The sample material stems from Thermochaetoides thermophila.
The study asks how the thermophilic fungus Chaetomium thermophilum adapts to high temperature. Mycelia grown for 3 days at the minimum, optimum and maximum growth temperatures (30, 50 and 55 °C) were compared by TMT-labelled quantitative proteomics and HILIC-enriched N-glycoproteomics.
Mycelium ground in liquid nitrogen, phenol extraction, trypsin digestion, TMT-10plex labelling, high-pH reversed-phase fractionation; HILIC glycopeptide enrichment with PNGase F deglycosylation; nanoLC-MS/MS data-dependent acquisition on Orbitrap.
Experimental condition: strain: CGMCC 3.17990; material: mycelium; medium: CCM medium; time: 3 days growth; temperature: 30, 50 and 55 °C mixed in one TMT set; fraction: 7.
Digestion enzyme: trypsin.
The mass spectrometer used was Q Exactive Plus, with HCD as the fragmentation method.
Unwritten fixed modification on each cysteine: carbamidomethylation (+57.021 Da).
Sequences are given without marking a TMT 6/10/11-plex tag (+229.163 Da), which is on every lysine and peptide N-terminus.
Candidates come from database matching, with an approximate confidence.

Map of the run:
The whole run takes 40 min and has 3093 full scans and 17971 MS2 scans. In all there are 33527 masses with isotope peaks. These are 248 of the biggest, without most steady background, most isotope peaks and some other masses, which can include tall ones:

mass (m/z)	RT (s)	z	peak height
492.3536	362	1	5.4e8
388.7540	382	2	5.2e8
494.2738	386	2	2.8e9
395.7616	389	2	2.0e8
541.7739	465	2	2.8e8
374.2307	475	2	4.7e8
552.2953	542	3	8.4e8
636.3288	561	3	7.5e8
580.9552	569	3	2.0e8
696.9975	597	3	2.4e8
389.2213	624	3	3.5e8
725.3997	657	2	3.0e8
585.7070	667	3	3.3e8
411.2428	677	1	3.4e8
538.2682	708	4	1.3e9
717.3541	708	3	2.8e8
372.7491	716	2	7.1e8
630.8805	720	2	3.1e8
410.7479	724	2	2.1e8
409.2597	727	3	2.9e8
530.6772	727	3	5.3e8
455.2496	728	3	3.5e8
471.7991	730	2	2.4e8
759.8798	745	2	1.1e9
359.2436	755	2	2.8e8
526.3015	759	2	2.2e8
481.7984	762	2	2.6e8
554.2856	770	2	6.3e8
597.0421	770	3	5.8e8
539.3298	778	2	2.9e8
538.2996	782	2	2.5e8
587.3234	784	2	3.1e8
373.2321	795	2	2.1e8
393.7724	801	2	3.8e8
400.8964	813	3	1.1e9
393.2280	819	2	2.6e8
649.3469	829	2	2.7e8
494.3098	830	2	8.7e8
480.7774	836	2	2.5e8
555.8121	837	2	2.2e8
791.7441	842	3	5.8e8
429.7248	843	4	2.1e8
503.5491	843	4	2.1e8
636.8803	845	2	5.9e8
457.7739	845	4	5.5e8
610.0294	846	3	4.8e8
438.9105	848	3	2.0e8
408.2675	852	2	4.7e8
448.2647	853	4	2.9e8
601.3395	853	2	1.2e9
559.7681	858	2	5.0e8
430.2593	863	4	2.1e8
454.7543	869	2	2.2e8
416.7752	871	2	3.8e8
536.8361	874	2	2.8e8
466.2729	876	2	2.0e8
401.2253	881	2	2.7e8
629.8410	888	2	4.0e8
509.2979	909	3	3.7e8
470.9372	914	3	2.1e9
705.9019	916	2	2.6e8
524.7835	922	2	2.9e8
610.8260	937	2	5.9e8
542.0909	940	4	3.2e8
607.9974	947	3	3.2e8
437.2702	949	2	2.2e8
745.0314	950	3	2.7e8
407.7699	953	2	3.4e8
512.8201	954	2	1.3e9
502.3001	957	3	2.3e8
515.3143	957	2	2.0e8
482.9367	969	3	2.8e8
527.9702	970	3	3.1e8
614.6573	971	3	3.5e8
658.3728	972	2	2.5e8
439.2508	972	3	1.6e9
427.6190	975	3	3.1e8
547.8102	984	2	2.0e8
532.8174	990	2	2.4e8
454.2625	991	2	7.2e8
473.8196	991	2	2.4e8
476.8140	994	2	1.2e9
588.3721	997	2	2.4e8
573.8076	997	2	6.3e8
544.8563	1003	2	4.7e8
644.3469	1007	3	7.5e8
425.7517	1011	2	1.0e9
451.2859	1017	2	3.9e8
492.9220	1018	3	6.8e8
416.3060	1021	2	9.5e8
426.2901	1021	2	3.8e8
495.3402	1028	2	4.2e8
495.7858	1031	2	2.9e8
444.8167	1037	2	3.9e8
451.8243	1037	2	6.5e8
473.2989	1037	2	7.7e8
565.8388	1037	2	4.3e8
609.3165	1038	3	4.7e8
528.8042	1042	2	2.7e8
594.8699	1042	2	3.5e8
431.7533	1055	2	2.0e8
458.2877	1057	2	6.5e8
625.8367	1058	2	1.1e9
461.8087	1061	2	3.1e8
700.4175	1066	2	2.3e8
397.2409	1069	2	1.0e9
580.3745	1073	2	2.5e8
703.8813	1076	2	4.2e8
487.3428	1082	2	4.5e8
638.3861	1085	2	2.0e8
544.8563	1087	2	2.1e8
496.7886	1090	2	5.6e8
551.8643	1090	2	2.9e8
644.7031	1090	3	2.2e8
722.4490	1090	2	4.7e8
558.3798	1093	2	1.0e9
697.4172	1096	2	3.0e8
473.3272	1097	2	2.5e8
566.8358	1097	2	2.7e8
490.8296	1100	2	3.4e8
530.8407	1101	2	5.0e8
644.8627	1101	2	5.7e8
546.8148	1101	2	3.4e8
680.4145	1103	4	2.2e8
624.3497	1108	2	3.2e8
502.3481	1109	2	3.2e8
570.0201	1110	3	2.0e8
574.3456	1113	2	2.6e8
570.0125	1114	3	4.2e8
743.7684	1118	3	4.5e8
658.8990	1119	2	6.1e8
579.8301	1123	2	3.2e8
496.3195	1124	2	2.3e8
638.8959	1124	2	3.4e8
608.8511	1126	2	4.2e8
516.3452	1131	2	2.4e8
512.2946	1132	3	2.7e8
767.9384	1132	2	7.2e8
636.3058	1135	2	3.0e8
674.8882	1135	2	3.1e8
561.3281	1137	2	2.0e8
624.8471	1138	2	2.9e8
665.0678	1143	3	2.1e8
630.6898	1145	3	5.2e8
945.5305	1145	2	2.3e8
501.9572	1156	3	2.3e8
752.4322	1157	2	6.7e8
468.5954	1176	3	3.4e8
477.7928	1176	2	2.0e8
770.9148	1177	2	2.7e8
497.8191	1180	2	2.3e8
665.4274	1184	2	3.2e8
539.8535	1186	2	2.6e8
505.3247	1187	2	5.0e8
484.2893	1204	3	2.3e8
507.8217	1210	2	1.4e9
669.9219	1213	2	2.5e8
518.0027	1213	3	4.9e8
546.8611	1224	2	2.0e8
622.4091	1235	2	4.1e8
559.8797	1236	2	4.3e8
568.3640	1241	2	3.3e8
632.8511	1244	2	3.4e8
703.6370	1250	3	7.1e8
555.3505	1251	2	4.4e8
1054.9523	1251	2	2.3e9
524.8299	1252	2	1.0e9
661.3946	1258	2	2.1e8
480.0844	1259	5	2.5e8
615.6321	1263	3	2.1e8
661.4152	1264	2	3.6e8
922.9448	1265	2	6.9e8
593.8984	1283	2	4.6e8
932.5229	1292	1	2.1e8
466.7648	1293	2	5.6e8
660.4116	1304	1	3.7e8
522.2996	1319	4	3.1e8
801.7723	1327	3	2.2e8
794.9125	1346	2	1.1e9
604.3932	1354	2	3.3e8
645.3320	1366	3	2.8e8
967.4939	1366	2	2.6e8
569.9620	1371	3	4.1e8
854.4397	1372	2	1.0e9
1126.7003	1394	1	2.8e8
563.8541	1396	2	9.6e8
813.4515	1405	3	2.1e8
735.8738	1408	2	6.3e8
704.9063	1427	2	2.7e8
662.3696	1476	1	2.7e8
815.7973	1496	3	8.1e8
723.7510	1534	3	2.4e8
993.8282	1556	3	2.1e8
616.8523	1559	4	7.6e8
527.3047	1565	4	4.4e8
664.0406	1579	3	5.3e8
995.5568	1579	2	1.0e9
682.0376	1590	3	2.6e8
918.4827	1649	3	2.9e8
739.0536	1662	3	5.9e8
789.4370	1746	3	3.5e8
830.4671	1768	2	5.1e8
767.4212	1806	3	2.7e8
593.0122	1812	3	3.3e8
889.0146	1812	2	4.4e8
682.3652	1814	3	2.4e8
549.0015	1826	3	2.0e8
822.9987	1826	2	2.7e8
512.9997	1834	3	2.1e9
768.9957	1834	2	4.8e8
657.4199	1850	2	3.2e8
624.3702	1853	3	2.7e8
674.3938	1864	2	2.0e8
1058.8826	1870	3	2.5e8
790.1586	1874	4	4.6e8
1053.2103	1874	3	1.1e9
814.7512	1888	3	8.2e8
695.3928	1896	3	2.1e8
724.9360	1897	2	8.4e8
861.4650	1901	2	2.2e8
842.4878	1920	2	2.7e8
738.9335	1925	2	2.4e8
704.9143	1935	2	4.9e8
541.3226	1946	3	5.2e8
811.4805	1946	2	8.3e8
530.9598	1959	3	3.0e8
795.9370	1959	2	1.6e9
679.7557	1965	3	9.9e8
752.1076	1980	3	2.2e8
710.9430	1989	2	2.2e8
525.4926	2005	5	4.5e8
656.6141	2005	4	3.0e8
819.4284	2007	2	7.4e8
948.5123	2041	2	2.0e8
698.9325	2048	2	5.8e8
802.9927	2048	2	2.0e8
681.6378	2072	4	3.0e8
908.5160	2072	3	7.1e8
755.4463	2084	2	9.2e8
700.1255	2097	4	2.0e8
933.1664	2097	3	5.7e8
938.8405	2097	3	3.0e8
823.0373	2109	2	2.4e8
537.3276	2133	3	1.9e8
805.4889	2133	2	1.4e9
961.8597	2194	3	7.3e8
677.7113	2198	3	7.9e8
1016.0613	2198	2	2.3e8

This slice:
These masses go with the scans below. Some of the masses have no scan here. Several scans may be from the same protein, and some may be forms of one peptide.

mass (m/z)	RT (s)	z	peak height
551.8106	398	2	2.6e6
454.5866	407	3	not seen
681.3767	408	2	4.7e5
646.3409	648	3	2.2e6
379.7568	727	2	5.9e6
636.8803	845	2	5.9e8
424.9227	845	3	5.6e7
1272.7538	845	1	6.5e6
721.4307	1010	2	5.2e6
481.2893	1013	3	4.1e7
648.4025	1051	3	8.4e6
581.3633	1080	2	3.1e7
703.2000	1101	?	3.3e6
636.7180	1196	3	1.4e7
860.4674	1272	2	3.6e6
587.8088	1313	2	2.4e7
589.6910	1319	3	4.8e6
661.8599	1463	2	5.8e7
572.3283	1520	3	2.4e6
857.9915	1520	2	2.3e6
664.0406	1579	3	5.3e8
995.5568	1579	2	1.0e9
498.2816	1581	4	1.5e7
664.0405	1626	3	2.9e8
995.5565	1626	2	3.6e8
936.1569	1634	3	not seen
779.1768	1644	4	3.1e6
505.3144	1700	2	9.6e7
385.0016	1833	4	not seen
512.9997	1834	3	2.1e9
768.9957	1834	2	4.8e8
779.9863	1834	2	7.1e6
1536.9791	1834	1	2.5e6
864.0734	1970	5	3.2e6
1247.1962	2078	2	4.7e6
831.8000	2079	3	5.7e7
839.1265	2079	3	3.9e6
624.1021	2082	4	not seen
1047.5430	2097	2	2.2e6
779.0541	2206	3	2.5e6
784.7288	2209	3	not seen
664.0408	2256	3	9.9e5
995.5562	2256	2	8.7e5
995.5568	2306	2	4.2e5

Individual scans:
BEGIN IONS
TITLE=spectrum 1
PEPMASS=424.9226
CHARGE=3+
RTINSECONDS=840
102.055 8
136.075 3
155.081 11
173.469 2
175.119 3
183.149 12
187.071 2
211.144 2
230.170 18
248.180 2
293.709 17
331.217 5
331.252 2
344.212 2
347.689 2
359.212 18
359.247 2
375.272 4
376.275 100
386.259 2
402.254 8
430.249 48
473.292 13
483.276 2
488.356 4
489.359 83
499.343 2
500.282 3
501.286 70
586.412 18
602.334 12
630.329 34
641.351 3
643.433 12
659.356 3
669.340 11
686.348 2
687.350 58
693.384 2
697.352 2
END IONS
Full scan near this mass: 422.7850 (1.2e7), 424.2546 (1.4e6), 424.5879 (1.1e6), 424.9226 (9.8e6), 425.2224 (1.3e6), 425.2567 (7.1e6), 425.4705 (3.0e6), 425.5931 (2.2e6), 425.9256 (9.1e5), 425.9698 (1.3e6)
Sequences that fit:
- EAAEGPLK (confident)
Source protein: Glyceraldehyde-3-phosphate dehydrogenase (CTHT_0004880, G0RXZ8, Chaetomium thermophilum)
Peak labels: 376.275 y1; 489.359 y2; 586.412 y3; 293.709 y3^2; 643.433 y4; 359.212 b1; 430.249 b2; 501.286 b3; 630.329 b4; 687.350 b5; 359.247 y1-NH3; 483.276 b3-H2O; 669.340 b5-H2O; 331.217 a1; 402.254 a2; 473.292 a3; 602.334 a4; 659.356 a5; 155.081 internal-GP; 183.149 internal-PL-CO; 187.071 internal-EG; 211.144 internal-PL; 102.055 immonium E; 230.170 intact tag

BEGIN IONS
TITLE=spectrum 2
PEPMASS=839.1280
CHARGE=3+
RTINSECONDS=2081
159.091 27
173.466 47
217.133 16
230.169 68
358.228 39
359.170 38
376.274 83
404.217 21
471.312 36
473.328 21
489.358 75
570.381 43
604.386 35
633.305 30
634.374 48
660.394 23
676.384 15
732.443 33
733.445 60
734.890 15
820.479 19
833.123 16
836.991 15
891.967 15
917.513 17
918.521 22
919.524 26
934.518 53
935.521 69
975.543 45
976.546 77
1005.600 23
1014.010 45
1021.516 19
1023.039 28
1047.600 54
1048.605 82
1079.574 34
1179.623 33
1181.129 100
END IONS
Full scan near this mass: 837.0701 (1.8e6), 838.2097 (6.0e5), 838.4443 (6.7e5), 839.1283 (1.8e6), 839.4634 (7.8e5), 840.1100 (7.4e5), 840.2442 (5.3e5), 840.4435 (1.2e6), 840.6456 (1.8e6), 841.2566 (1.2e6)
Sequences that fit: unassigned

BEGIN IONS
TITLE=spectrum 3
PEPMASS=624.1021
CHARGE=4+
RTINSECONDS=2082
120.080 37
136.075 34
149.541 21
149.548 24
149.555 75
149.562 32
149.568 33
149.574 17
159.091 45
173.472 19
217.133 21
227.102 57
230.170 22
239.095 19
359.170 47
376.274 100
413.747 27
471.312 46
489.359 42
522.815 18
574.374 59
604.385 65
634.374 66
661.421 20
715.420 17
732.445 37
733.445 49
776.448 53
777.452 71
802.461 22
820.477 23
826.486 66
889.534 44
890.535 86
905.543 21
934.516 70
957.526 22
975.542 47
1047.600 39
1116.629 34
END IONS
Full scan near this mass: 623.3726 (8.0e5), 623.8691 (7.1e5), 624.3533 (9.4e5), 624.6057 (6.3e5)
Sequences that fit:
- QLYVSNLPFNIGWQDLK (confident)
Source protein: RRM domain-containing protein (CTHT_0048550, G0SB16, Chaetomium thermophilum)
Peak labels: 376.274 y1; 489.359 y2; 604.385 y3; 732.445 y4; 975.542 y6; 471.312 b2; 634.374 b3; 733.445 b4; 820.477 b5; 934.516 b6; 1047.600 b7; 957.526 y6-H2O; 802.461 b5-H2O; 359.170 internal-PFN; 120.080 immonium F; 136.075 immonium Y; 159.091 immonium W; 230.170 intact tag

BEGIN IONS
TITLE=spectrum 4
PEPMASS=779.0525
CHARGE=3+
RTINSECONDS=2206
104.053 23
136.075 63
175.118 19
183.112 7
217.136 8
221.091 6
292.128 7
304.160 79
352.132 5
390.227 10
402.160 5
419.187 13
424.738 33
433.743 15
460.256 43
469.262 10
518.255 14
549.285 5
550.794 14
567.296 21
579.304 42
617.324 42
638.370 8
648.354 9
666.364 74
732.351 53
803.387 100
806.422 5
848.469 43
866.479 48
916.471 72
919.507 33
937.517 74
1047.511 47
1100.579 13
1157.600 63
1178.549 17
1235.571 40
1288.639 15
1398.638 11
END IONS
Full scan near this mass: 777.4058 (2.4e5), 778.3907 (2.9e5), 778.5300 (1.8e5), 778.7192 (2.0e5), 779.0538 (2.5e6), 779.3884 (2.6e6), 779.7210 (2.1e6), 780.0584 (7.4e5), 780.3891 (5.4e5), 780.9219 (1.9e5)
Sequences that fit:
- YSSVLSAYGMMLADVVDER (confident)
Source protein: Putative oxysterol binding protein (CTHT_0051110, G0SDA8, Chaetomium thermophilum)
Peak labels: 175.118 y1; 304.160 y2; 419.187 y3; 518.255 y4; 617.324 y5; 732.351 y6; 803.387 y7; 916.471 y8; 1047.511 y9; 1178.549 y10; 1235.571 y11; 1398.638 y12; 567.296 b3; 666.364 b4; 866.479 b6; 937.517 b7; 1100.579 b8; 1157.600 b9; 1288.639 b10; 402.160 y3-NH3; 549.285 b3-H2O; 648.354 b4-H2O; 848.469 b6-H2O; 919.507 b7-H2O; 638.370 a4; 221.091 internal-YG; 292.128 internal-AYG; 352.132 internal-YGM; 104.053 immonium M; 136.075 immonium Y

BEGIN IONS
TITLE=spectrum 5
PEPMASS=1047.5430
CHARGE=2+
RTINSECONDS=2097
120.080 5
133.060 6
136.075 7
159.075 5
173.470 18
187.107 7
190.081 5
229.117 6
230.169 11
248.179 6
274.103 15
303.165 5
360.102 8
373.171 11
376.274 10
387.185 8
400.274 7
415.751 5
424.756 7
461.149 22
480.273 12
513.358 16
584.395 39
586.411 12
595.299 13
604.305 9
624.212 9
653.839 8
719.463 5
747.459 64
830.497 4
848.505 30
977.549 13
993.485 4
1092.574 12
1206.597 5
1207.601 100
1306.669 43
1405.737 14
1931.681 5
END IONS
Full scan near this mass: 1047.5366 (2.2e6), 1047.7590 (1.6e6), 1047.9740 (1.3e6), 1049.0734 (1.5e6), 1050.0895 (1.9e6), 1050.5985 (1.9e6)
Sequences that fit:
- GILAYTEDDVVSADLLGN (confident)
Source protein: Glyceraldehyde-3-phosphate dehydrogenase (CTHT_0004880, G0RXZ8, Chaetomium thermophilum)
Peak labels: 133.060 y1; 190.081 y2; 303.165 y3; 400.274 b2; 513.358 b3; 584.395 b4; 747.459 b5; 848.505 b6; 977.549 b7; 1092.574 b8; 1207.601 b9; 1306.669 b10; 1405.737 b11; 830.497 b6-H2O; 719.463 a5; 159.075 internal-SA; 187.107 internal-VS; 229.117 internal-DL; 274.103 internal-SAD; 360.102 internal-EDD; 373.171 internal-VSAD; 387.185 internal-SADL; 461.149 internal-TEDD; 136.075 immonium Y; 230.169 intact tag

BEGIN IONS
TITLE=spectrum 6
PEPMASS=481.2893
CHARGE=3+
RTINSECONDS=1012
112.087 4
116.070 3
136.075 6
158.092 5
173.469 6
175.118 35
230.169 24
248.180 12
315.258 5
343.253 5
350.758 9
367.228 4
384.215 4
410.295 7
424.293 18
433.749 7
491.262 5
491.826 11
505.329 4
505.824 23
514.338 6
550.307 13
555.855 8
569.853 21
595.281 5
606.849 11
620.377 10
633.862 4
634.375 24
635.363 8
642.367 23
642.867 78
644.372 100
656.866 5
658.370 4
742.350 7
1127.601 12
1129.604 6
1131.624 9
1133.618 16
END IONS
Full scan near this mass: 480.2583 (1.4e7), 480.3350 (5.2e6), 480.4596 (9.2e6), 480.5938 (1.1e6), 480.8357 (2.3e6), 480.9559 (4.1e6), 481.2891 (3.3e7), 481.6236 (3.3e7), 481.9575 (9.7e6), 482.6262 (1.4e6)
Sequences that fit:
- IKFYQER (confident)
Source protein: Glyceraldehyde-3-phosphate dehydrogenase (CTHT_0004880, G0RXZ8, Chaetomium thermophilum)
Peak labels: 175.118 y1; 595.281 y4; 742.350 y5; 550.307 y6^2; 343.253 b1; 350.758 b2^2; 424.293 b3^2; 505.824 b4^2; 569.853 b5^2; 634.375 b6^2; 158.092 y1-NH3; 315.258 a1; 112.087 immonium R-NH3; 136.075 immonium Y; 230.169 intact tag

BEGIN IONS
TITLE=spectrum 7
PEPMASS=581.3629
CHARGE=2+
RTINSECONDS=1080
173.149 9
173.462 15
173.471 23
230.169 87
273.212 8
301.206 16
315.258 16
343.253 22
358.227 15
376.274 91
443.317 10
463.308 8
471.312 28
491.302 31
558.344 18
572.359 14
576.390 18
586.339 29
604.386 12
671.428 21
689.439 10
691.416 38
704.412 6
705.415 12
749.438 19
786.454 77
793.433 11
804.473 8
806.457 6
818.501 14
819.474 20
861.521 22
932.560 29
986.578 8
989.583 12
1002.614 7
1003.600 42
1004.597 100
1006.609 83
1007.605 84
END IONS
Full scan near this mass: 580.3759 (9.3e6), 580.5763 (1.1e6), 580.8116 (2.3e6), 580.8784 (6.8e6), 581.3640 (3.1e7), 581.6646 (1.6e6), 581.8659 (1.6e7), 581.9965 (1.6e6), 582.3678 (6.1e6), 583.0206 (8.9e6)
Sequences that fit:
- AGISLN[+0.9840]K (confident)
Source protein: Glyceraldehyde-3-phosphate dehydrogenase (CTHT_0004880, G0RXZ8, Chaetomium thermophilum)
Peak labels: 376.274 y1; 491.302 y2; 604.386 y3; 691.416 y4; 861.521 y6; 301.206 b1; 358.227 b2; 471.312 b3; 558.344 b4; 671.428 b5; 786.454 b6; 273.212 a1; 443.317 a3; 572.359 precursor-H2O^2; 230.169 intact tag

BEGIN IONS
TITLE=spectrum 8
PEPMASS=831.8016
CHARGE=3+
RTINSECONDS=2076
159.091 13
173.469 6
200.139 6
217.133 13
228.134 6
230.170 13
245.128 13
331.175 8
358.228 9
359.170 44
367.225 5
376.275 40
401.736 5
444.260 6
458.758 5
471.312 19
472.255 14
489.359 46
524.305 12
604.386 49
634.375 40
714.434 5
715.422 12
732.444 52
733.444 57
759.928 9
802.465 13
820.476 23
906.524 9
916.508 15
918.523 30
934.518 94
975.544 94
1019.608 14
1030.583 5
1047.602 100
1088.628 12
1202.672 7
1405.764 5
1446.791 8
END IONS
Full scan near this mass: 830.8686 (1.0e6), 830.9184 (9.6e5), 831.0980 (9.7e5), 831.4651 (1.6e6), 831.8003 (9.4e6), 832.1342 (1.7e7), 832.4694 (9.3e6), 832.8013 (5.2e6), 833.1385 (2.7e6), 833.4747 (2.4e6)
Same neutral mass as scan 3, in a different charge state and at about the same time. Recurring here: scan 3's b5, b6, b7, y1, y2, y3, y4 and y6.
Sequences that fit:
- QLYVSNLPFNIGWQDLK (confident)
Source protein: RRM domain-containing protein (CTHT_0048550, G0SB16, Chaetomium thermophilum)
Peak labels: 376.275 y1; 489.359 y2; 604.386 y3; 732.444 y4; 918.523 y5; 975.544 y6; 1088.628 y7; 1202.672 y8; 1446.791 y10; 358.228 b1; 471.312 b2; 634.375 b3; 733.444 b4; 820.476 b5; 934.518 b6; 1047.602 b7; 1405.764 b10; 714.434 y4-H2O; 802.465 b5-H2O; 916.508 b6-H2O; 1030.583 b7-NH3; 906.524 a6; 1019.608 a7; 200.139 internal-NL-CO; 217.133 internal-PF-CO; 228.134 internal-NL; 245.128 internal-PF; 359.170 internal-PFN; 472.255 internal-NLPF; 159.091 immonium W; 230.170 intact tag

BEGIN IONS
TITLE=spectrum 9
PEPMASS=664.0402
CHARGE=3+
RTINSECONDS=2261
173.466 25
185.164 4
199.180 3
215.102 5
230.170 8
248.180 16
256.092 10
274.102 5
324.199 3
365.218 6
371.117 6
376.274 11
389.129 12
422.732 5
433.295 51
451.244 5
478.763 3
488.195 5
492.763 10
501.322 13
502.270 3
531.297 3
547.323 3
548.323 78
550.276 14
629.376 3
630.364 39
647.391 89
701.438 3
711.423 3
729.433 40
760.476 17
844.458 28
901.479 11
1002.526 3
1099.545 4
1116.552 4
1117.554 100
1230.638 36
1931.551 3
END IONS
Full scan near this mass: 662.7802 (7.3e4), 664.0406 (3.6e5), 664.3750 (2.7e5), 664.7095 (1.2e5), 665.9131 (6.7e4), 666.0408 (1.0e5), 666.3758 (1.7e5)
Sequences that fit:
- GTIEVDGTDLIVN[+0.9840]GK (confident)
Source protein: Glyceraldehyde-3-phosphate dehydrogenase (CTHT_0004880, G0RXZ8, Chaetomium thermophilum)
Peak labels: 376.274 y1; 433.295 y2; 548.323 y3; 647.391 y4; 324.199 y4^2; 760.476 y5; 501.322 b3; 630.364 b4; 729.433 b5; 844.458 b6; 901.479 b7; 1002.526 b8; 1117.554 b9; 1230.638 b10; 531.297 y3-NH3; 629.376 y4-H2O; 711.423 b5-H2O; 1099.545 b9-H2O; 701.438 a5; 215.102 internal-VD; 256.092 internal-DGT-H2O; 274.102 internal-DGT; 389.129 internal-DGTD; 230.170 intact tag

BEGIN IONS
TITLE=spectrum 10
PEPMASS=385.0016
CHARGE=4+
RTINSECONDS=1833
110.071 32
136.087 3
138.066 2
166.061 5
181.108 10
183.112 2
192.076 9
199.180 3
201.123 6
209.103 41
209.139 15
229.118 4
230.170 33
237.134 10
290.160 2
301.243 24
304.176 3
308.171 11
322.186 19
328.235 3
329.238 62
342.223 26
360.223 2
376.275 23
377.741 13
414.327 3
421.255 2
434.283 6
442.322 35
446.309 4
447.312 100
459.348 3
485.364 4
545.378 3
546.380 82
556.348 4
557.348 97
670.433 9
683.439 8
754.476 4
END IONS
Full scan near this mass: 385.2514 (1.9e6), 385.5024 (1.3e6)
Sequences that fit:
- VLDLIAHVAK (confident)
Source protein: Glyceraldehyde-3-phosphate dehydrogenase (CTHT_0004880, G0RXZ8, Chaetomium thermophilum)
Peak labels: 376.275 y1; 447.312 y2; 546.380 y3; 683.439 y4; 342.223 y4^2; 754.476 y5; 377.741 y5^2; 434.283 y6^2; 329.238 b1; 442.322 b2; 557.348 b3; 670.433 b4; 301.243 a1; 414.327 a2; 181.108 internal-AH-CO; 201.123 internal-LD-CO; 209.103 internal-AH; 209.139 internal-HV-CO; 229.118 internal-LD; 237.134 internal-HV; 308.171 internal-AHV; 322.186 internal-IAH; 421.255 internal-IAHV; 110.071 immonium H; 230.170 intact tag

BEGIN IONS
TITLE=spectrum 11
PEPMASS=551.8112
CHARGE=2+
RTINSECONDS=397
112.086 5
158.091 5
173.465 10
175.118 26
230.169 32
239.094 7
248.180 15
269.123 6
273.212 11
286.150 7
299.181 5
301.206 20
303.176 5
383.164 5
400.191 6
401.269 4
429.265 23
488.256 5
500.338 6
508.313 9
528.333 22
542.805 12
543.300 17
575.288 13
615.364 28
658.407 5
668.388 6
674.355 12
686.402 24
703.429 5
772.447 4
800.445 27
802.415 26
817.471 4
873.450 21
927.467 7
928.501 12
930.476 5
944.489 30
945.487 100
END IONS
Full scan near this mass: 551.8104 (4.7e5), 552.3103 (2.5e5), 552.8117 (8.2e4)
Sequences that fit:
- AQVSANQR (confident)
Source protein: Putative oxysterol binding protein (CTHT_0051110, G0SDA8, Chaetomium thermophilum)
Peak labels: 175.118 y1; 303.176 y2; 488.256 y4; 575.288 y5; 674.355 y6; 802.415 y7; 301.206 b1; 429.265 b2; 528.333 b3; 615.364 b4; 686.402 b5; 800.445 b6; 928.501 b7; 158.091 y1-NH3; 286.150 y2-NH3; 400.191 y3-NH3; 668.388 b5-H2O; 273.212 a1; 401.269 a2; 500.338 a3; 658.407 a5; 772.447 a6; 542.805 precursor-H2O^2; 543.300 precursor-NH3^2; 112.086 immonium R-NH3; 230.169 intact tag

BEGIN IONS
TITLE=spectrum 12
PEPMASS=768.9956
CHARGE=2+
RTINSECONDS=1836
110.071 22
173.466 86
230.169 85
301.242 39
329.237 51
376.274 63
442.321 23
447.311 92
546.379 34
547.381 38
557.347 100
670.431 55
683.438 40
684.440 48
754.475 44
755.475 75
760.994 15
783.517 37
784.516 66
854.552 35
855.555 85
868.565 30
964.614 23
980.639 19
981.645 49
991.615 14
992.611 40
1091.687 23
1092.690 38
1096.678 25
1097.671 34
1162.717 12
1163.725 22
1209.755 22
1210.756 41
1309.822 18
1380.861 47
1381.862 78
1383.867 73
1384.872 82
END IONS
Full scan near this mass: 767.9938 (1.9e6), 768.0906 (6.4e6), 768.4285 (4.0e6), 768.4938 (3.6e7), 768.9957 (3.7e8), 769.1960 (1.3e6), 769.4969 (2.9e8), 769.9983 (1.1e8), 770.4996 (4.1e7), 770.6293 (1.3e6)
Same neutral mass as scan 10, in a different charge state and at about the same time. Shared peaks include that scan's b2, b3, b4, y1, y2, y3, y4 and y5.
Sequences that fit:
- VLDLIAHVAK (confident)
Source protein: Glyceraldehyde-3-phosphate dehydrogenase (CTHT_0004880, G0RXZ8, Chaetomium thermophilum)
Peak labels: 376.274 y1; 447.311 y2; 546.379 y3; 683.438 y4; 754.475 y5; 980.639 y7; 329.237 b1; 442.321 b2; 557.347 b3; 670.431 b4; 783.517 b5; 854.552 b6; 991.615 b7; 301.242 a1; 110.071 immonium H; 230.169 intact tag

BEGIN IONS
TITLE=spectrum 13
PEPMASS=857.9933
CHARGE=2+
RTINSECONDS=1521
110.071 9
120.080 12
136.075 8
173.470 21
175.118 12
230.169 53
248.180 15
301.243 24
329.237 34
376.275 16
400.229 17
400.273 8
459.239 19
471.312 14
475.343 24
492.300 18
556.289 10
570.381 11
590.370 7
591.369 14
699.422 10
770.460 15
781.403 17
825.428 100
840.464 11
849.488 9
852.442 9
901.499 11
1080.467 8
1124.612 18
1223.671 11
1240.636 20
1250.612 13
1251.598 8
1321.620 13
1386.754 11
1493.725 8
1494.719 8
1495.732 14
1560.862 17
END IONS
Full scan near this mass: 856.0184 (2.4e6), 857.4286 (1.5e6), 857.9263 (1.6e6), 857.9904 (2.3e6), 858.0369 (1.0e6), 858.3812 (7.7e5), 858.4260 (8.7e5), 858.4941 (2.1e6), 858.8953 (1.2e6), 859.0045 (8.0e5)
Sequences that fit:
- VYVGNLSYDVK (confident)
Source protein: RRM domain-containing protein (CTHT_0048550, G0SB16, Chaetomium thermophilum)
Peak labels: 376.275 y1; 475.343 y2; 590.370 y3; 840.464 y5; 1124.612 y8; 1223.671 y9; 1386.754 y10; 329.237 b1; 492.300 b2; 591.369 b3; 1240.636 b9; 301.243 a1; 136.075 immonium Y; 230.169 intact tag

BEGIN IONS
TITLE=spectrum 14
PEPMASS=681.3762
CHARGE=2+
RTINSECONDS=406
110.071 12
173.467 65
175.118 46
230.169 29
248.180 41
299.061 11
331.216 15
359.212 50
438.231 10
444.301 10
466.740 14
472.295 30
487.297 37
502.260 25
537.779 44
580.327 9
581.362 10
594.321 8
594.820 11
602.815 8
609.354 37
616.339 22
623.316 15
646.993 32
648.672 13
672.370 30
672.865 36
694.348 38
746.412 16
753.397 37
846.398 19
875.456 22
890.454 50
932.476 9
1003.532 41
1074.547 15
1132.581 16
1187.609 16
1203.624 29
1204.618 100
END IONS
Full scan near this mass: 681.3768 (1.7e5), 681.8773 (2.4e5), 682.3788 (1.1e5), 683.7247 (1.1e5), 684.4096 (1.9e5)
Sequences that fit:
- ELHHEGAAIR (confident)
Source protein: Putative oxysterol binding protein (CTHT_0051110, G0SDA8, Chaetomium thermophilum)
Peak labels: 175.118 y1; 487.297 y5; 616.339 y6; 753.397 y7; 890.454 y8; 359.212 b1; 472.295 b2; 609.354 b3; 746.412 b4; 875.456 b5; 438.231 b5^2; 932.476 b6; 466.740 b6^2; 502.260 b7^2; 1074.547 b8; 537.779 b8^2; 594.321 b9^2; 331.216 a1; 444.301 a2; 581.362 a3; 672.370 precursor-H2O^2; 672.865 precursor-NH3^2; 110.071 immonium H; 230.169 intact tag; 594.820 b9^2 iso1

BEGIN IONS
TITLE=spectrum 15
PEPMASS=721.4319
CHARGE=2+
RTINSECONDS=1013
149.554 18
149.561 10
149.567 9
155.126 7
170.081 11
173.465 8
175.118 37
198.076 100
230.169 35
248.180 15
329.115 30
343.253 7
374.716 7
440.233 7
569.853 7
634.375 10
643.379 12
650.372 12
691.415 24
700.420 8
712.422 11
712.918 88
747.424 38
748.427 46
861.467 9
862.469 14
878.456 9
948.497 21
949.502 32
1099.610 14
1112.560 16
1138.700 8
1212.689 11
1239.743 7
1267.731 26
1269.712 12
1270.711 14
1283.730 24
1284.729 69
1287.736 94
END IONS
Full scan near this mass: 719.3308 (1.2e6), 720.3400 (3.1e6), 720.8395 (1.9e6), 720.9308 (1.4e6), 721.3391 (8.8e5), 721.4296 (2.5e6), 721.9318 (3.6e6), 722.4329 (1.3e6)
Same neutral mass as scan 6, in a different charge state and at about the same time. Shared peaks include scan 6's b1, b5^2, b6^2 and y1.
Sequences that fit:
- IKFYQER (probable)
Source protein: Glyceraldehyde-3-phosphate dehydrogenase (CTHT_0004880, G0RXZ8, Chaetomium thermophilum)
Peak labels: 175.118 y1; 1099.610 y6; 343.253 b1; 1138.700 b5; 569.853 b5^2; 1267.731 b6; 634.375 b6^2; 1239.743 a6; 712.422 precursor-H2O^2; 712.918 precursor-NH3^2; 230.169 intact tag

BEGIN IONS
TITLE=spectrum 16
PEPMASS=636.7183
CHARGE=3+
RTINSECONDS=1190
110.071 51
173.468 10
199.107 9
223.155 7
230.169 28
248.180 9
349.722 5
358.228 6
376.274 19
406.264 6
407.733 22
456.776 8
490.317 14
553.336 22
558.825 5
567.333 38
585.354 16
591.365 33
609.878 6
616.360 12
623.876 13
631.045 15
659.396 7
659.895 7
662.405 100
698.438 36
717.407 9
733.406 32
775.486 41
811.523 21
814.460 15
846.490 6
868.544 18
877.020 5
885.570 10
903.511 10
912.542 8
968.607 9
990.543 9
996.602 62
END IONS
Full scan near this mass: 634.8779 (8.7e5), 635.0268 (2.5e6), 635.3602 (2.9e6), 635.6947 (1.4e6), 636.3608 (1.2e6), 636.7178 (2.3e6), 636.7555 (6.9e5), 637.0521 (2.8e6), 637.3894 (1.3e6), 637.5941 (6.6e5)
Sequences that fit:
- QINLIGQHIATNK (confident)
Source protein: AMP-dependent synthetase/ligase domain-containing protein (CTHT_0028540, G0S7R4, Chaetomium thermophilum)
Peak labels: 376.274 y1; 490.317 y2; 591.365 y3; 662.405 y4; 775.486 y5; 912.542 y6; 456.776 y6^2; 358.228 b1; 585.354 b3; 698.438 b4; 811.523 b5; 868.544 b6; 996.602 b7; 567.333 b8^2; 623.876 b9^2; 659.396 b10^2; 558.825 b8-NH3^2; 968.607 a7; 631.045 precursor-NH3^3; 110.071 immonium H; 230.169 intact tag; 659.895 b10^2 iso1

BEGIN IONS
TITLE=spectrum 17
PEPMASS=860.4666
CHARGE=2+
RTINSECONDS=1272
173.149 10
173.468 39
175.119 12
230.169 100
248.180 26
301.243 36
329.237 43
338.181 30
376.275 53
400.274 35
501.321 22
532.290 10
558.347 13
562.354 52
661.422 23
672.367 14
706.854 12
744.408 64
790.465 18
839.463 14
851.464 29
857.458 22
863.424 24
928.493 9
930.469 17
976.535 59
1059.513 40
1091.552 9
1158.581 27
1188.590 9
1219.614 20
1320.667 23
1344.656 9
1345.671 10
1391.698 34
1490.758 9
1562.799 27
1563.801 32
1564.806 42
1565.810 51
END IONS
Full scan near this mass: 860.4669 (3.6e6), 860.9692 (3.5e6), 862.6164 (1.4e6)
Sequences that fit:
- VATGADGEEVWK (confident)
Source protein: Putative oxysterol binding protein (CTHT_0051110, G0SDA8, Chaetomium thermophilum)
Peak labels: 376.275 y1; 562.354 y2; 661.422 y3; 790.465 y4; 976.535 y6; 1091.552 y7; 1219.614 y9; 1320.667 y10; 1391.698 y11; 329.237 b1; 400.274 b2; 501.321 b3; 558.347 b4; 744.408 b6; 930.469 b8; 1059.513 b9; 1158.581 b10; 1344.656 b11; 301.243 a1; 851.464 precursor-H2O^2; 230.169 intact tag; 1345.671 b11 iso1
Another precursor seems to contribute: STNPLDAPEIDYR, 2+, precursor 860.44. Ions: 175.119 y1; 338.181 y2; 532.290 b3; 857.458 b6; 863.424 y7; 928.493 b7; 1188.590 y10

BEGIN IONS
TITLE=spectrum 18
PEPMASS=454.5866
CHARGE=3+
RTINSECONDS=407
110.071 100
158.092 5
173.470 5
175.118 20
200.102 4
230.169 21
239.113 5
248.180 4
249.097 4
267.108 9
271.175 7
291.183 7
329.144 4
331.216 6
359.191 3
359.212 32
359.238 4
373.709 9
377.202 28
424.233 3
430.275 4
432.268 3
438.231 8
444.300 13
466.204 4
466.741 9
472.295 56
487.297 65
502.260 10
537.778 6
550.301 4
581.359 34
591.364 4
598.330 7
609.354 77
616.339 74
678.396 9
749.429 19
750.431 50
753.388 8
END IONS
Same neutral mass as scan 14, in a different charge state and at about the same time. The peaks in common include scan 14's b3, b5^2, b6^2, b7^2, b8^2, y1, y5 and y6.
Sequences that fit:
- ELHHEGAAIR (confident)
Source protein: Putative oxysterol binding protein (CTHT_0051110, G0SDA8, Chaetomium thermophilum)
Peak labels: 175.118 y1; 359.238 y3; 430.275 y4; 487.297 y5; 616.339 y6; 377.202 y7^2; 359.212 b1; 472.295 b2; 609.354 b3; 373.709 b4^2; 438.231 b5^2; 466.741 b6^2; 502.260 b7^2; 537.778 b8^2; 158.092 y1-NH3; 271.175 y2-NH3; 598.330 y6-H2O; 331.216 a1; 444.300 a2; 581.359 a3; 200.102 internal-GAA; 239.113 internal-HE-CO; 249.097 internal-HE-H2O; 267.108 internal-HE; 329.144 internal-EGAA; 110.071 immonium H; 230.169 intact tag

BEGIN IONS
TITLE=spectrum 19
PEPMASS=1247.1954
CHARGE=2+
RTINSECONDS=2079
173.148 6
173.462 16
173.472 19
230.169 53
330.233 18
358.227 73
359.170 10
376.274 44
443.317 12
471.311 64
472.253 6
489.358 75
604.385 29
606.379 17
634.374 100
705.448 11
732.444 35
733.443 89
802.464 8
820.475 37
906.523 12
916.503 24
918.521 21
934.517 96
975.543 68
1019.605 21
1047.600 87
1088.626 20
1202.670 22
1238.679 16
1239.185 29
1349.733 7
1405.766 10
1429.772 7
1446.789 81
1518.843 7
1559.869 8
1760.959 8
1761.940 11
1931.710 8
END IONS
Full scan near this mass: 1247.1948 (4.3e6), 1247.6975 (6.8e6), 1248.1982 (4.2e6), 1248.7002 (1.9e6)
The same neutral mass as scan 3, at another charge and at about the same time. Recurring here: that scan's b5, b6, b7, y1, y2, y3, y4 and y6.
Sequences that fit:
- QLYVSNLPFNIGWQDLK (confident)
Source protein: RRM domain-containing protein (CTHT_0048550, G0SB16, Chaetomium thermophilum)
Peak labels: 376.274 y1; 489.358 y2; 604.385 y3; 732.444 y4; 918.521 y5; 975.543 y6; 1088.626 y7; 1202.670 y8; 1349.733 y9; 1446.789 y10; 1559.869 y11; 1760.959 y13; 358.227 b1; 471.311 b2; 634.374 b3; 733.443 b4; 820.475 b5; 934.517 b6; 1047.600 b7; 1405.766 b10; 1518.843 b11; 1761.940 b13; 1429.772 y10-NH3; 802.464 b5-H2O; 916.503 b6-H2O; 330.233 a1; 443.317 a2; 606.379 a3; 705.448 a4; 906.523 a6; 1019.605 a7; 1238.679 precursor-NH3^2; 359.170 internal-PFN; 472.253 internal-NLPF; 230.169 intact tag; 1239.185 precursor-NH3^2 iso1

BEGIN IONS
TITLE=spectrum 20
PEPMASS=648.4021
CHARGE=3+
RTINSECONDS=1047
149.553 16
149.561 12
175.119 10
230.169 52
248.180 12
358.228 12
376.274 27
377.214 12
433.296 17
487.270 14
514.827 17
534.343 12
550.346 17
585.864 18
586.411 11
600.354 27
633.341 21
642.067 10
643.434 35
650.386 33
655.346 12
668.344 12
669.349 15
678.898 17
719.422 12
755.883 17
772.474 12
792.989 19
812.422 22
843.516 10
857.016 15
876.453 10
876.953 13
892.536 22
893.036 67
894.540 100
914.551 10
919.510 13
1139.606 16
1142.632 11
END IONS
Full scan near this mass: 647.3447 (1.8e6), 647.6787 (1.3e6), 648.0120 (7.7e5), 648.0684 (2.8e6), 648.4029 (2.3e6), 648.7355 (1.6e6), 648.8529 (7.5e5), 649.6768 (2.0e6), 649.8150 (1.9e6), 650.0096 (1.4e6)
Sequences that fit:
- QAIKEAAEGPLK at M+1 (confident)
Source protein: Glyceraldehyde-3-phosphate dehydrogenase (CTHT_0004880, G0RXZ8, Chaetomium thermophilum)
Peak labels: 376.274 y1; 586.411 y3; 643.434 y4; 772.474 y5; 843.516 y6; 914.551 y7; 792.989 y11^2; 358.228 b1; 514.827 b5^2; 550.346 b6^2; 585.864 b7^2; 650.386 b8^2; 678.898 b9^2; 642.067 precursor-H2O^3; 230.169 intact tag

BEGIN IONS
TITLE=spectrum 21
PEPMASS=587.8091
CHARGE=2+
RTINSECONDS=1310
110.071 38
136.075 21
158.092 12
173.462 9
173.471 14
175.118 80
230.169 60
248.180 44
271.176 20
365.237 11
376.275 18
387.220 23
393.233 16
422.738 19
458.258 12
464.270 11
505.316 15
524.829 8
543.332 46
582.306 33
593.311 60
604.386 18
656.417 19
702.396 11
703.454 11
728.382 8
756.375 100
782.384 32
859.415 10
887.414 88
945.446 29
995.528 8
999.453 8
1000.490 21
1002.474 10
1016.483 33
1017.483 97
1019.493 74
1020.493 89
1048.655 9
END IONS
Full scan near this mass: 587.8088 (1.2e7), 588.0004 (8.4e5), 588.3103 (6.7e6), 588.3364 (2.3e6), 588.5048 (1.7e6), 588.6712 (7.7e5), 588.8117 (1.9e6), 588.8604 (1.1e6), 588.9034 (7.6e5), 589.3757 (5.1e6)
Sequences that fit:
- YAEYMLR (confident)
Source protein: Glyceraldehyde-3-phosphate dehydrogenase (CTHT_0004880, G0RXZ8, Chaetomium thermophilum)
Peak labels: 175.118 y1; 582.306 y4; 782.384 y6; 393.233 b1; 464.270 b2; 593.311 b3; 756.375 b4; 887.414 b5; 1000.490 b6; 158.092 y1-NH3; 271.176 y2-NH3; 365.237 a1; 728.382 a4; 859.415 a5; 136.075 immonium Y; 230.169 intact tag

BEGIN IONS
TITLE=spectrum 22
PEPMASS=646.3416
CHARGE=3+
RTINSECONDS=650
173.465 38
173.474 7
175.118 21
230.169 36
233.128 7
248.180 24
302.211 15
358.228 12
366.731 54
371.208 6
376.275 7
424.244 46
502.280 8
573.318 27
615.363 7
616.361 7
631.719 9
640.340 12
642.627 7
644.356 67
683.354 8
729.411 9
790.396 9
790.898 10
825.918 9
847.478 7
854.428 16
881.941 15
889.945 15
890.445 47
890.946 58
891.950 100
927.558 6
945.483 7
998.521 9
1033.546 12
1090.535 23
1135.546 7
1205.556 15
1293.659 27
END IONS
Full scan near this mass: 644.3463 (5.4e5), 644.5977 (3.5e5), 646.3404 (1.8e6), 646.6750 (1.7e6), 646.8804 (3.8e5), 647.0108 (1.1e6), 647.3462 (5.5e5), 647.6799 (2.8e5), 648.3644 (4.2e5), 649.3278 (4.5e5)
Sequences that fit:
- GASGAAPYADDEAKR (confident)
Source protein: G-patch domain-containing protein (CTHT_0041140, G0SA63, Chaetomium thermophilum)
Peak labels: 175.118 y1; 302.211 y3^2; 366.731 y4^2; 847.478 y5; 424.244 y5^2; 1033.546 y7; 1293.659 y9; 790.396 y13^2; 825.918 y14^2; 358.228 b2; 502.280 b4; 573.318 b5; 644.356 b6; 1090.535 b10; 1205.556 b11; 945.483 y6-NH3; 616.361 a6; 640.340 precursor-H2O^3; 230.169 intact tag; 790.898 y13^2 iso1

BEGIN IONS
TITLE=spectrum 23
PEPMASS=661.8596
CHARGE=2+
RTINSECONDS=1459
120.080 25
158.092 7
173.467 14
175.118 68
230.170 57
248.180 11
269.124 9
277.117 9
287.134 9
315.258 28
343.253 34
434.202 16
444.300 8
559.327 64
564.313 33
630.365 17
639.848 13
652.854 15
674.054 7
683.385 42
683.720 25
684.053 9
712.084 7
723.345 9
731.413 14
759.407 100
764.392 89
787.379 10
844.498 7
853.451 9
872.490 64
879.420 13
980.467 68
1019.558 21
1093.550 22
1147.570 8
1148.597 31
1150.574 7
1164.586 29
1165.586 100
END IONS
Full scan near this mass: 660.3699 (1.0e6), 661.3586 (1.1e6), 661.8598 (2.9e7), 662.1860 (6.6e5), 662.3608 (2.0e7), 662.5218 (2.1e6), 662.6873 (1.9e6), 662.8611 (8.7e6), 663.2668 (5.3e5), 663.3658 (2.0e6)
Sequences that fit:
- ITDAEIFER (confident)
Source protein: Putative oxysterol binding protein (CTHT_0051110, G0SDA8, Chaetomium thermophilum)
Peak labels: 175.118 y1; 564.313 y4; 764.392 y6; 879.420 y7; 980.467 y8; 343.253 b1; 444.300 b2; 559.327 b3; 630.365 b4; 759.407 b5; 872.490 b6; 1019.558 b7; 1148.597 b8; 158.092 y1-NH3; 287.134 y2-NH3; 434.202 y3-NH3; 315.258 a1; 731.413 a5; 844.498 a6; 652.854 precursor-H2O^2; 277.117 internal-FE; 120.080 immonium F; 230.170 intact tag

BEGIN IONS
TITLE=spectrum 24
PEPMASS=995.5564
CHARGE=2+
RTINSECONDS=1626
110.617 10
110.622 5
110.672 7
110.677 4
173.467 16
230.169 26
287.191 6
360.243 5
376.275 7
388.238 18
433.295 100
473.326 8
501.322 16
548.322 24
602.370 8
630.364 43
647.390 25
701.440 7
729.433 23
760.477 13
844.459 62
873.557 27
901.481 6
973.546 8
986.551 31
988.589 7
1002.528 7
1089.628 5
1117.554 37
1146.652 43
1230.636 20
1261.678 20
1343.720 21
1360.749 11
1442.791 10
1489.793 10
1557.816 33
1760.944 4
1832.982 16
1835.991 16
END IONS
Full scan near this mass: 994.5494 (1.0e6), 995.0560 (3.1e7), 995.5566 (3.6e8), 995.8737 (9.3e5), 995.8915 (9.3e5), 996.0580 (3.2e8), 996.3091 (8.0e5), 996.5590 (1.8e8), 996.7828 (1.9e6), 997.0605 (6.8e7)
Same neutral mass as scan 9, in a different charge state, but 11 min earlier. Recurring here: scan 9's b8, b9, b10, y1, y2, y3, y4 and y5.
Sequences that fit:
- GTIEVDGTDLIVN[+0.9840]GK (confident)
Source protein: Glyceraldehyde-3-phosphate dehydrogenase (CTHT_0004880, G0RXZ8, Chaetomium thermophilum)
Peak labels: 376.275 y1; 433.295 y2; 548.322 y3; 647.390 y4; 760.477 y5; 873.557 y6; 988.589 y7; 1089.628 y8; 1146.652 y9; 1261.678 y10; 1360.749 y11; 1489.793 y12; 287.191 b1; 388.238 b2; 501.322 b3; 630.364 b4; 729.433 b5; 844.459 b6; 901.481 b7; 1002.528 b8; 1117.554 b9; 1230.636 b10; 1343.720 b11; 1442.791 b12; 1557.816 b13; 360.243 a2; 473.326 a3; 602.370 a4; 701.440 a5; 986.551 precursor-H2O^2; 230.169 intact tag

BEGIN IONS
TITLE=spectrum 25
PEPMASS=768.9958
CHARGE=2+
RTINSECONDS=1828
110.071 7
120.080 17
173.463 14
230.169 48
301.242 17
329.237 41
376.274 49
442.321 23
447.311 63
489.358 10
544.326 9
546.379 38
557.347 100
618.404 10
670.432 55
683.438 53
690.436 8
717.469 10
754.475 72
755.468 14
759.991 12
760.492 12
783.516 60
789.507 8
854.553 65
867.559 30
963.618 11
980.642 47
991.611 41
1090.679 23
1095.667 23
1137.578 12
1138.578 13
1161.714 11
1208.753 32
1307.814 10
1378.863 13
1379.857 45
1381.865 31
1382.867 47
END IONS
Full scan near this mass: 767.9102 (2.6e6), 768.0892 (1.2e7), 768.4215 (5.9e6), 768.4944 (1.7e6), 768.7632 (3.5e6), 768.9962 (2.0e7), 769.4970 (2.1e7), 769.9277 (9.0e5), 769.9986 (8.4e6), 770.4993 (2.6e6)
Same neutral mass as scan 10, in a different charge state and at about the same time. Recurring here: that scan's b2, b3, b4, y1, y2, y3, y4 and y5.
Sequences that fit:
- VLDLIAHVAK (confident)
Source protein: Glyceraldehyde-3-phosphate dehydrogenase (CTHT_0004880, G0RXZ8, Chaetomium thermophilum)
Peak labels: 376.274 y1; 447.311 y2; 546.379 y3; 683.438 y4; 754.475 y5; 867.559 y6; 980.642 y7; 1095.667 y8; 1208.753 y9; 329.237 b1; 442.321 b2; 557.347 b3; 670.432 b4; 783.516 b5; 854.553 b6; 991.611 b7; 1090.679 b8; 1161.714 b9; 963.618 y7-NH3; 301.242 a1; 759.991 precursor-H2O^2; 110.071 immonium H; 230.169 intact tag; 760.492 precursor-H2O^2 iso1

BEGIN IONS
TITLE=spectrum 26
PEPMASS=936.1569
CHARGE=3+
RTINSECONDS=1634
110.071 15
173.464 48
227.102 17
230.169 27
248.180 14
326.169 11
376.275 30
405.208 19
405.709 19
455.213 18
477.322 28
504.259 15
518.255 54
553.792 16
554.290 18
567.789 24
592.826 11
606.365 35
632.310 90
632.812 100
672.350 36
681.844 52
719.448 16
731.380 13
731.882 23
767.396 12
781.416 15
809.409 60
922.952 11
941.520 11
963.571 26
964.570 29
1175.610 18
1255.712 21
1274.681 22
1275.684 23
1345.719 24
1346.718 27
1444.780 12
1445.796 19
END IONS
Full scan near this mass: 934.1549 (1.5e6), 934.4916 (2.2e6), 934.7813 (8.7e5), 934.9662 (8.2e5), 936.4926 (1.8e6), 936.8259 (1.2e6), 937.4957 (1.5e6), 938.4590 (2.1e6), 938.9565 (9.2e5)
Sequences that fit:
- NAQEHPEVEVVAVN[-17.0265]DPFIETK (likely)
Source protein: Glyceraldehyde-3-phosphate dehydrogenase (CTHT_0004880, G0RXZ8, Chaetomium thermophilum), if the peptide is right
Peak labels: 376.275 y1; 477.322 y2; 606.365 y3; 719.448 y4; 963.571 y6; 1175.610 y8; 1274.681 y9; 1345.719 y10; 1444.780 y11; 672.350 b4; 809.409 b5; 405.208 b5^2; 518.255 b7^2; 567.789 b8^2; 632.310 b9^2; 681.844 b10^2; 731.380 b11^2; 781.416 a5; 227.102 internal-PE; 326.169 internal-PEV; 455.213 internal-PEVE; 110.071 immonium H; 230.169 intact tag; 405.709 b5^2 iso1; 632.812 b9^2 iso1; 964.570 y6 iso1; 1275.684 y9 iso1; 1346.718 y10 iso1; 1445.796 y11 iso1

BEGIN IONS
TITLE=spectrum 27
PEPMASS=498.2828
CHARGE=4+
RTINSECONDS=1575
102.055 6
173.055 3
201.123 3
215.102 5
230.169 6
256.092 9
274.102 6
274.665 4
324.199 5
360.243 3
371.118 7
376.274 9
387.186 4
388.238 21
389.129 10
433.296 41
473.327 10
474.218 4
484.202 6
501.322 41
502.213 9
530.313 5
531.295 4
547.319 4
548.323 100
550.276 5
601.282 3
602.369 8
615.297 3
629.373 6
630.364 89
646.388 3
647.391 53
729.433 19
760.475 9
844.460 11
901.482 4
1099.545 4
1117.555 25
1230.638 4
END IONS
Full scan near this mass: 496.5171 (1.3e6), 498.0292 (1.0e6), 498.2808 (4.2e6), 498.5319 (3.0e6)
The same neutral mass as scan 9, in a different charge state, but 11 min earlier. Recurring here: scan 9's b9, b10, y1, y2, y3, y4, y4^2 and y5.
Sequences that fit:
- GTIEVDGTDLIVN[+0.9840]GK (confident)
Source protein: Glyceraldehyde-3-phosphate dehydrogenase (CTHT_0004880, G0RXZ8, Chaetomium thermophilum)
Peak labels: 376.274 y1; 433.296 y2; 548.323 y3; 274.665 y3^2; 647.391 y4; 324.199 y4^2; 760.475 y5; 388.238 b2; 501.322 b3; 630.364 b4; 729.433 b5; 844.460 b6; 901.482 b7; 1117.555 b9; 1230.638 b10; 530.313 y3-H2O; 531.295 y3-NH3; 1099.545 b9-H2O; 360.243 a2; 473.327 a3; 602.369 a4; 173.055 internal-DG; 215.102 internal-VD; 256.092 internal-DGT-H2O; 274.102 internal-DGT; 387.186 internal-GTDL; 389.129 internal-DGTD; 102.055 immonium E; 230.169 intact tag

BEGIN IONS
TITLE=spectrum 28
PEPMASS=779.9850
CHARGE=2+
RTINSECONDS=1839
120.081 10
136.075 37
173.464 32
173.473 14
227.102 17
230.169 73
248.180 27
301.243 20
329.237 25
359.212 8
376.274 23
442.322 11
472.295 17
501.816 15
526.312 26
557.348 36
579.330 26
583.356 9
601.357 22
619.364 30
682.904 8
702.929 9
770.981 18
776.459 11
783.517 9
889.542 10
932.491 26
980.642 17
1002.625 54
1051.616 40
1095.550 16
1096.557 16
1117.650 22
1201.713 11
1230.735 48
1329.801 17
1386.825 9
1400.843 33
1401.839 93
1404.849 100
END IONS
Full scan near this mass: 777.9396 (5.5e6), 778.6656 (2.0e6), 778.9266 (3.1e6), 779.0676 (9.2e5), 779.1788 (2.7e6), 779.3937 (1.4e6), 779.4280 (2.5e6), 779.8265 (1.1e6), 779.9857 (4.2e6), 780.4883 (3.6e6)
Sequences that fit: not identified

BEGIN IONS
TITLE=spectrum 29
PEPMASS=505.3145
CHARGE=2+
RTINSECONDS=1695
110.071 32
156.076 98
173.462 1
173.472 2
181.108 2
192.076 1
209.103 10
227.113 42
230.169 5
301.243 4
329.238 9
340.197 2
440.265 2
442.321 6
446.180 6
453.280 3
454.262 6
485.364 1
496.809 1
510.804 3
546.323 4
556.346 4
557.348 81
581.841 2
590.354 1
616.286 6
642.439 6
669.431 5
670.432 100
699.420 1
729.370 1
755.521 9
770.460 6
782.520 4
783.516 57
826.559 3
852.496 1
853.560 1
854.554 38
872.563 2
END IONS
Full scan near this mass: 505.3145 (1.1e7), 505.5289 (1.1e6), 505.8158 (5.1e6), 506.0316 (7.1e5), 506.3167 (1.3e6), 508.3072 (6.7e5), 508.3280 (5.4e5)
Compared with scan 12, this peptide measures about 527.36 Da lighter. Recurring here: that scan's b1, b2, b3, b4, b5 and b6. Shifted by that mass: scan 12's y4 to 156.076 (y1 here), y5 to 227.113 (y2 here), y7 to 453.280 (y4 here).
Sequences that fit:
- VLDLIAH (confident)
Source protein: Glyceraldehyde-3-phosphate dehydrogenase (CTHT_0004880, G0RXZ8, Chaetomium thermophilum)
Peak labels: 156.076 y1; 227.113 y2; 340.197 y3; 453.280 y4; 329.238 b1; 442.321 b2; 557.348 b3; 670.432 b4; 783.516 b5; 854.554 b6; 209.103 y2-H2O; 301.243 a1; 642.439 a4; 755.521 a5; 826.559 a6; 110.071 immonium H; 230.169 intact tag

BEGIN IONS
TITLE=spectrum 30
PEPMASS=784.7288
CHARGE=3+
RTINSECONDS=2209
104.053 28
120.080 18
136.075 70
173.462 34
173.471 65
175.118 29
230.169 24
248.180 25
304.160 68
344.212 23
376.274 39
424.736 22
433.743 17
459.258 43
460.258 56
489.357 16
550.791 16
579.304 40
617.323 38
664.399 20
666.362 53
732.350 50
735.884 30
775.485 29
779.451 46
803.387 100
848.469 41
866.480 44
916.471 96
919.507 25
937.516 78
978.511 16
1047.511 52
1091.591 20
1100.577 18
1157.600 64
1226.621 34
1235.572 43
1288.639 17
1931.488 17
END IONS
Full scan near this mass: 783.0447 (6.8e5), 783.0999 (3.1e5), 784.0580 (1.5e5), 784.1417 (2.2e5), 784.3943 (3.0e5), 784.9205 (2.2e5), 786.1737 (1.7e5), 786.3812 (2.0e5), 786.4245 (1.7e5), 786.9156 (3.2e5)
Sequences that fit:
- YSSVLSAYGM[+15.9949]MLADVVDER at M+1 (likely)
- YSSVLSAYGMM[+15.9949]LADVVDER at M+1 (unlikely)
Source protein: Putative oxysterol binding protein (CTHT_0051110, G0SDA8, Chaetomium thermophilum)
Peak labels (best match): 175.118 y1; 304.160 y2; 617.323 y5; 732.350 y6; 803.387 y7; 916.471 y8; 1047.511 y9; 666.362 b4; 779.451 b5; 866.480 b6; 937.516 b7; 1100.577 b8; 1157.600 b9; 848.469 b6-H2O; 919.507 b7-H2O; 104.053 immonium M; 136.075 immonium Y; 230.169 intact tag

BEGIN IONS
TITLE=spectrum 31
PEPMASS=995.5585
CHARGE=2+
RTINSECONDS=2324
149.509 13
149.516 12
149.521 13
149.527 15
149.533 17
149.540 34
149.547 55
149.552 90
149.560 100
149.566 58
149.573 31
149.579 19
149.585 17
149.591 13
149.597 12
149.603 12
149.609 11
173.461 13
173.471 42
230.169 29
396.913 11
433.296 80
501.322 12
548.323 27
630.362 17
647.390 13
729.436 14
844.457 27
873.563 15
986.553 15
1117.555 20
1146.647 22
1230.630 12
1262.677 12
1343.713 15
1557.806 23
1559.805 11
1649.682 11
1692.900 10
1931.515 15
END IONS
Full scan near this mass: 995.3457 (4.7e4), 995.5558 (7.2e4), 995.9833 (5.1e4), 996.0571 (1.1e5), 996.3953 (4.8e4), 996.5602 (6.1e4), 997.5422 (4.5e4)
The same neutral mass as scan 27, in a different charge state, but 12 min later. Shared peaks include that scan's b4, b5, b6, b9, b10, y2, y3 and y4.
Sequences that fit:
- GTIEVDGTDLIVN[+0.9840]GK (confident)
Source protein: Glyceraldehyde-3-phosphate dehydrogenase (CTHT_0004880, G0RXZ8, Chaetomium thermophilum)
Peak labels: 433.296 y2; 548.323 y3; 647.390 y4; 873.563 y6; 1146.647 y9; 501.322 b3; 630.362 b4; 729.436 b5; 844.457 b6; 1117.555 b9; 1230.630 b10; 1343.713 b11; 1557.806 b13; 986.553 precursor-H2O^2; 230.169 intact tag

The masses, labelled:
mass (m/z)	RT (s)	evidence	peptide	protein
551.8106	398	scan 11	AQVSANQR	Putative oxysterol binding protein (G0SDA8)
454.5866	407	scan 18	ELHHEGAAIR	Putative oxysterol binding protein (G0SDA8)
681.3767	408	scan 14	ELHHEGAAIR	Putative oxysterol binding protein (G0SDA8)
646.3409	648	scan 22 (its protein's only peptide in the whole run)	GASGAAPYADDEAKR	G-patch domain-containing protein (G0SA63) (rests on one peptide)
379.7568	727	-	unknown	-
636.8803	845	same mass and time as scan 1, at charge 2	EAAEGPLK	Glyceraldehyde-3-phosphate dehydrogenase (G0RXZ8)
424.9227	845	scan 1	EAAEGPLK	Glyceraldehyde-3-phosphate dehydrogenase (G0RXZ8)
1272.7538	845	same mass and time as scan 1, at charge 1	EAAEGPLK	Glyceraldehyde-3-phosphate dehydrogenase (G0RXZ8)
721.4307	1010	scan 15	IKFYQER	Glyceraldehyde-3-phosphate dehydrogenase (G0RXZ8)
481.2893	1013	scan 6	IKFYQER	Glyceraldehyde-3-phosphate dehydrogenase (G0RXZ8)
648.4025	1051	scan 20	QAIKEAAEGPLK at M+1	Glyceraldehyde-3-phosphate dehydrogenase (G0RXZ8)
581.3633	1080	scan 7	AGISLN[+0.9840]K	Glyceraldehyde-3-phosphate dehydrogenase (G0RXZ8)
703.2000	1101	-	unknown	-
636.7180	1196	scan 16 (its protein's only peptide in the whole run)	QINLIGQHIATNK	AMP-dependent synthetase/ligase domain-containing protein (G0S7R4) (rests on one peptide)
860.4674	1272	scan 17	VATGADGEEVWK	Putative oxysterol binding protein (G0SDA8)
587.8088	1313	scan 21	YAEYMLR	Glyceraldehyde-3-phosphate dehydrogenase (G0RXZ8)
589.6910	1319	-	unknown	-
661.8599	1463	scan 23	ITDAEIFER	Putative oxysterol binding protein (G0SDA8)
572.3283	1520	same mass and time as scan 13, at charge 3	VYVGNLSYDVK	RRM domain-containing protein (G0SB16)
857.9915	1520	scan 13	VYVGNLSYDVK	RRM domain-containing protein (G0SB16)
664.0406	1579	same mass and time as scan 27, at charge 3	GTIEVDGTDLIVN[+0.9840]GK	Glyceraldehyde-3-phosphate dehydrogenase (G0RXZ8)
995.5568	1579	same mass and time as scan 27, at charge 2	GTIEVDGTDLIVN[+0.9840]GK	Glyceraldehyde-3-phosphate dehydrogenase (G0RXZ8)
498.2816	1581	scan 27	GTIEVDGTDLIVN[+0.9840]GK	Glyceraldehyde-3-phosphate dehydrogenase (G0RXZ8)
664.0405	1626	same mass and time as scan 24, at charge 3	GTIEVDGTDLIVN[+0.9840]GK	Glyceraldehyde-3-phosphate dehydrogenase (G0RXZ8)
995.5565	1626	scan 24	GTIEVDGTDLIVN[+0.9840]GK	Glyceraldehyde-3-phosphate dehydrogenase (G0RXZ8)
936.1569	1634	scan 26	NAQEHPEVEVVAVN[-17.0265]DPFIETK (uncertain)	Glyceraldehyde-3-phosphate dehydrogenase (G0RXZ8), if the peptide is right
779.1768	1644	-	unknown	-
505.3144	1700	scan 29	VLDLIAH	Glyceraldehyde-3-phosphate dehydrogenase (G0RXZ8)
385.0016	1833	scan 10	VLDLIAHVAK	Glyceraldehyde-3-phosphate dehydrogenase (G0RXZ8)
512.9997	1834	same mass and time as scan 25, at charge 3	VLDLIAHVAK	Glyceraldehyde-3-phosphate dehydrogenase (G0RXZ8)
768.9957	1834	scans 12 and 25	VLDLIAHVAK	Glyceraldehyde-3-phosphate dehydrogenase (G0RXZ8)
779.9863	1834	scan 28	unknown	-
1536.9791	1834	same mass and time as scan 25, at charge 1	VLDLIAHVAK	Glyceraldehyde-3-phosphate dehydrogenase (G0RXZ8)
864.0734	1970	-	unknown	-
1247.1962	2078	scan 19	QLYVSNLPFNIGWQDLK	RRM domain-containing protein (G0SB16)
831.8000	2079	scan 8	QLYVSNLPFNIGWQDLK	RRM domain-containing protein (G0SB16)
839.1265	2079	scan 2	unknown	-
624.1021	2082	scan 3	QLYVSNLPFNIGWQDLK	RRM domain-containing protein (G0SB16)
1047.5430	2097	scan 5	GILAYTEDDVVSADLLGN	Glyceraldehyde-3-phosphate dehydrogenase (G0RXZ8)
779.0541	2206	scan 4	YSSVLSAYGMMLADVVDER	Putative oxysterol binding protein (G0SDA8)
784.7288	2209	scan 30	YSSVLSAYGM[+15.9949]MLADVVDER at M+1 (site uncertain)	Putative oxysterol binding protein (G0SDA8)
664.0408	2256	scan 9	GTIEVDGTDLIVN[+0.9840]GK	Glyceraldehyde-3-phosphate dehydrogenase (G0RXZ8)
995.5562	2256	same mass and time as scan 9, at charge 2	GTIEVDGTDLIVN[+0.9840]GK	Glyceraldehyde-3-phosphate dehydrogenase (G0RXZ8)
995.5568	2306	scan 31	GTIEVDGTDLIVN[+0.9840]GK	Glyceraldehyde-3-phosphate dehydrogenase (G0RXZ8)

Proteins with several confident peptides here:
- Scans 1, 5, 6, 7, 9, 10, 12, 15, 20, 21, 24, 25, 27, 29 and 31: 9 peptides of Glyceraldehyde-3-phosphate dehydrogenase (CTHT_0004880, G0RXZ8, Chaetomium thermophilum). These scans cover residues 41-47, 57-71, 73-79, 259-288, 298-304 and 323-332 of its 338 residues. Scan 26 may belong here too.
- Scans 3, 8, 13 and 19: 2 peptides of RRM domain-containing protein (CTHT_0048550, G0SB16, Chaetomium thermophilum). These scans cover residues 247-257 and 361-377 of its 614 residues.
- Scans 4, 11, 14, 17, 18, 23 and 30: 5 peptides of Putative oxysterol binding protein (CTHT_0051110, G0SDA8, Chaetomium thermophilum). These scans cover residues 1007-1018, 1573-1591, 1941-1950, 1994-2001 and 2220-2228 of its 2394 residues.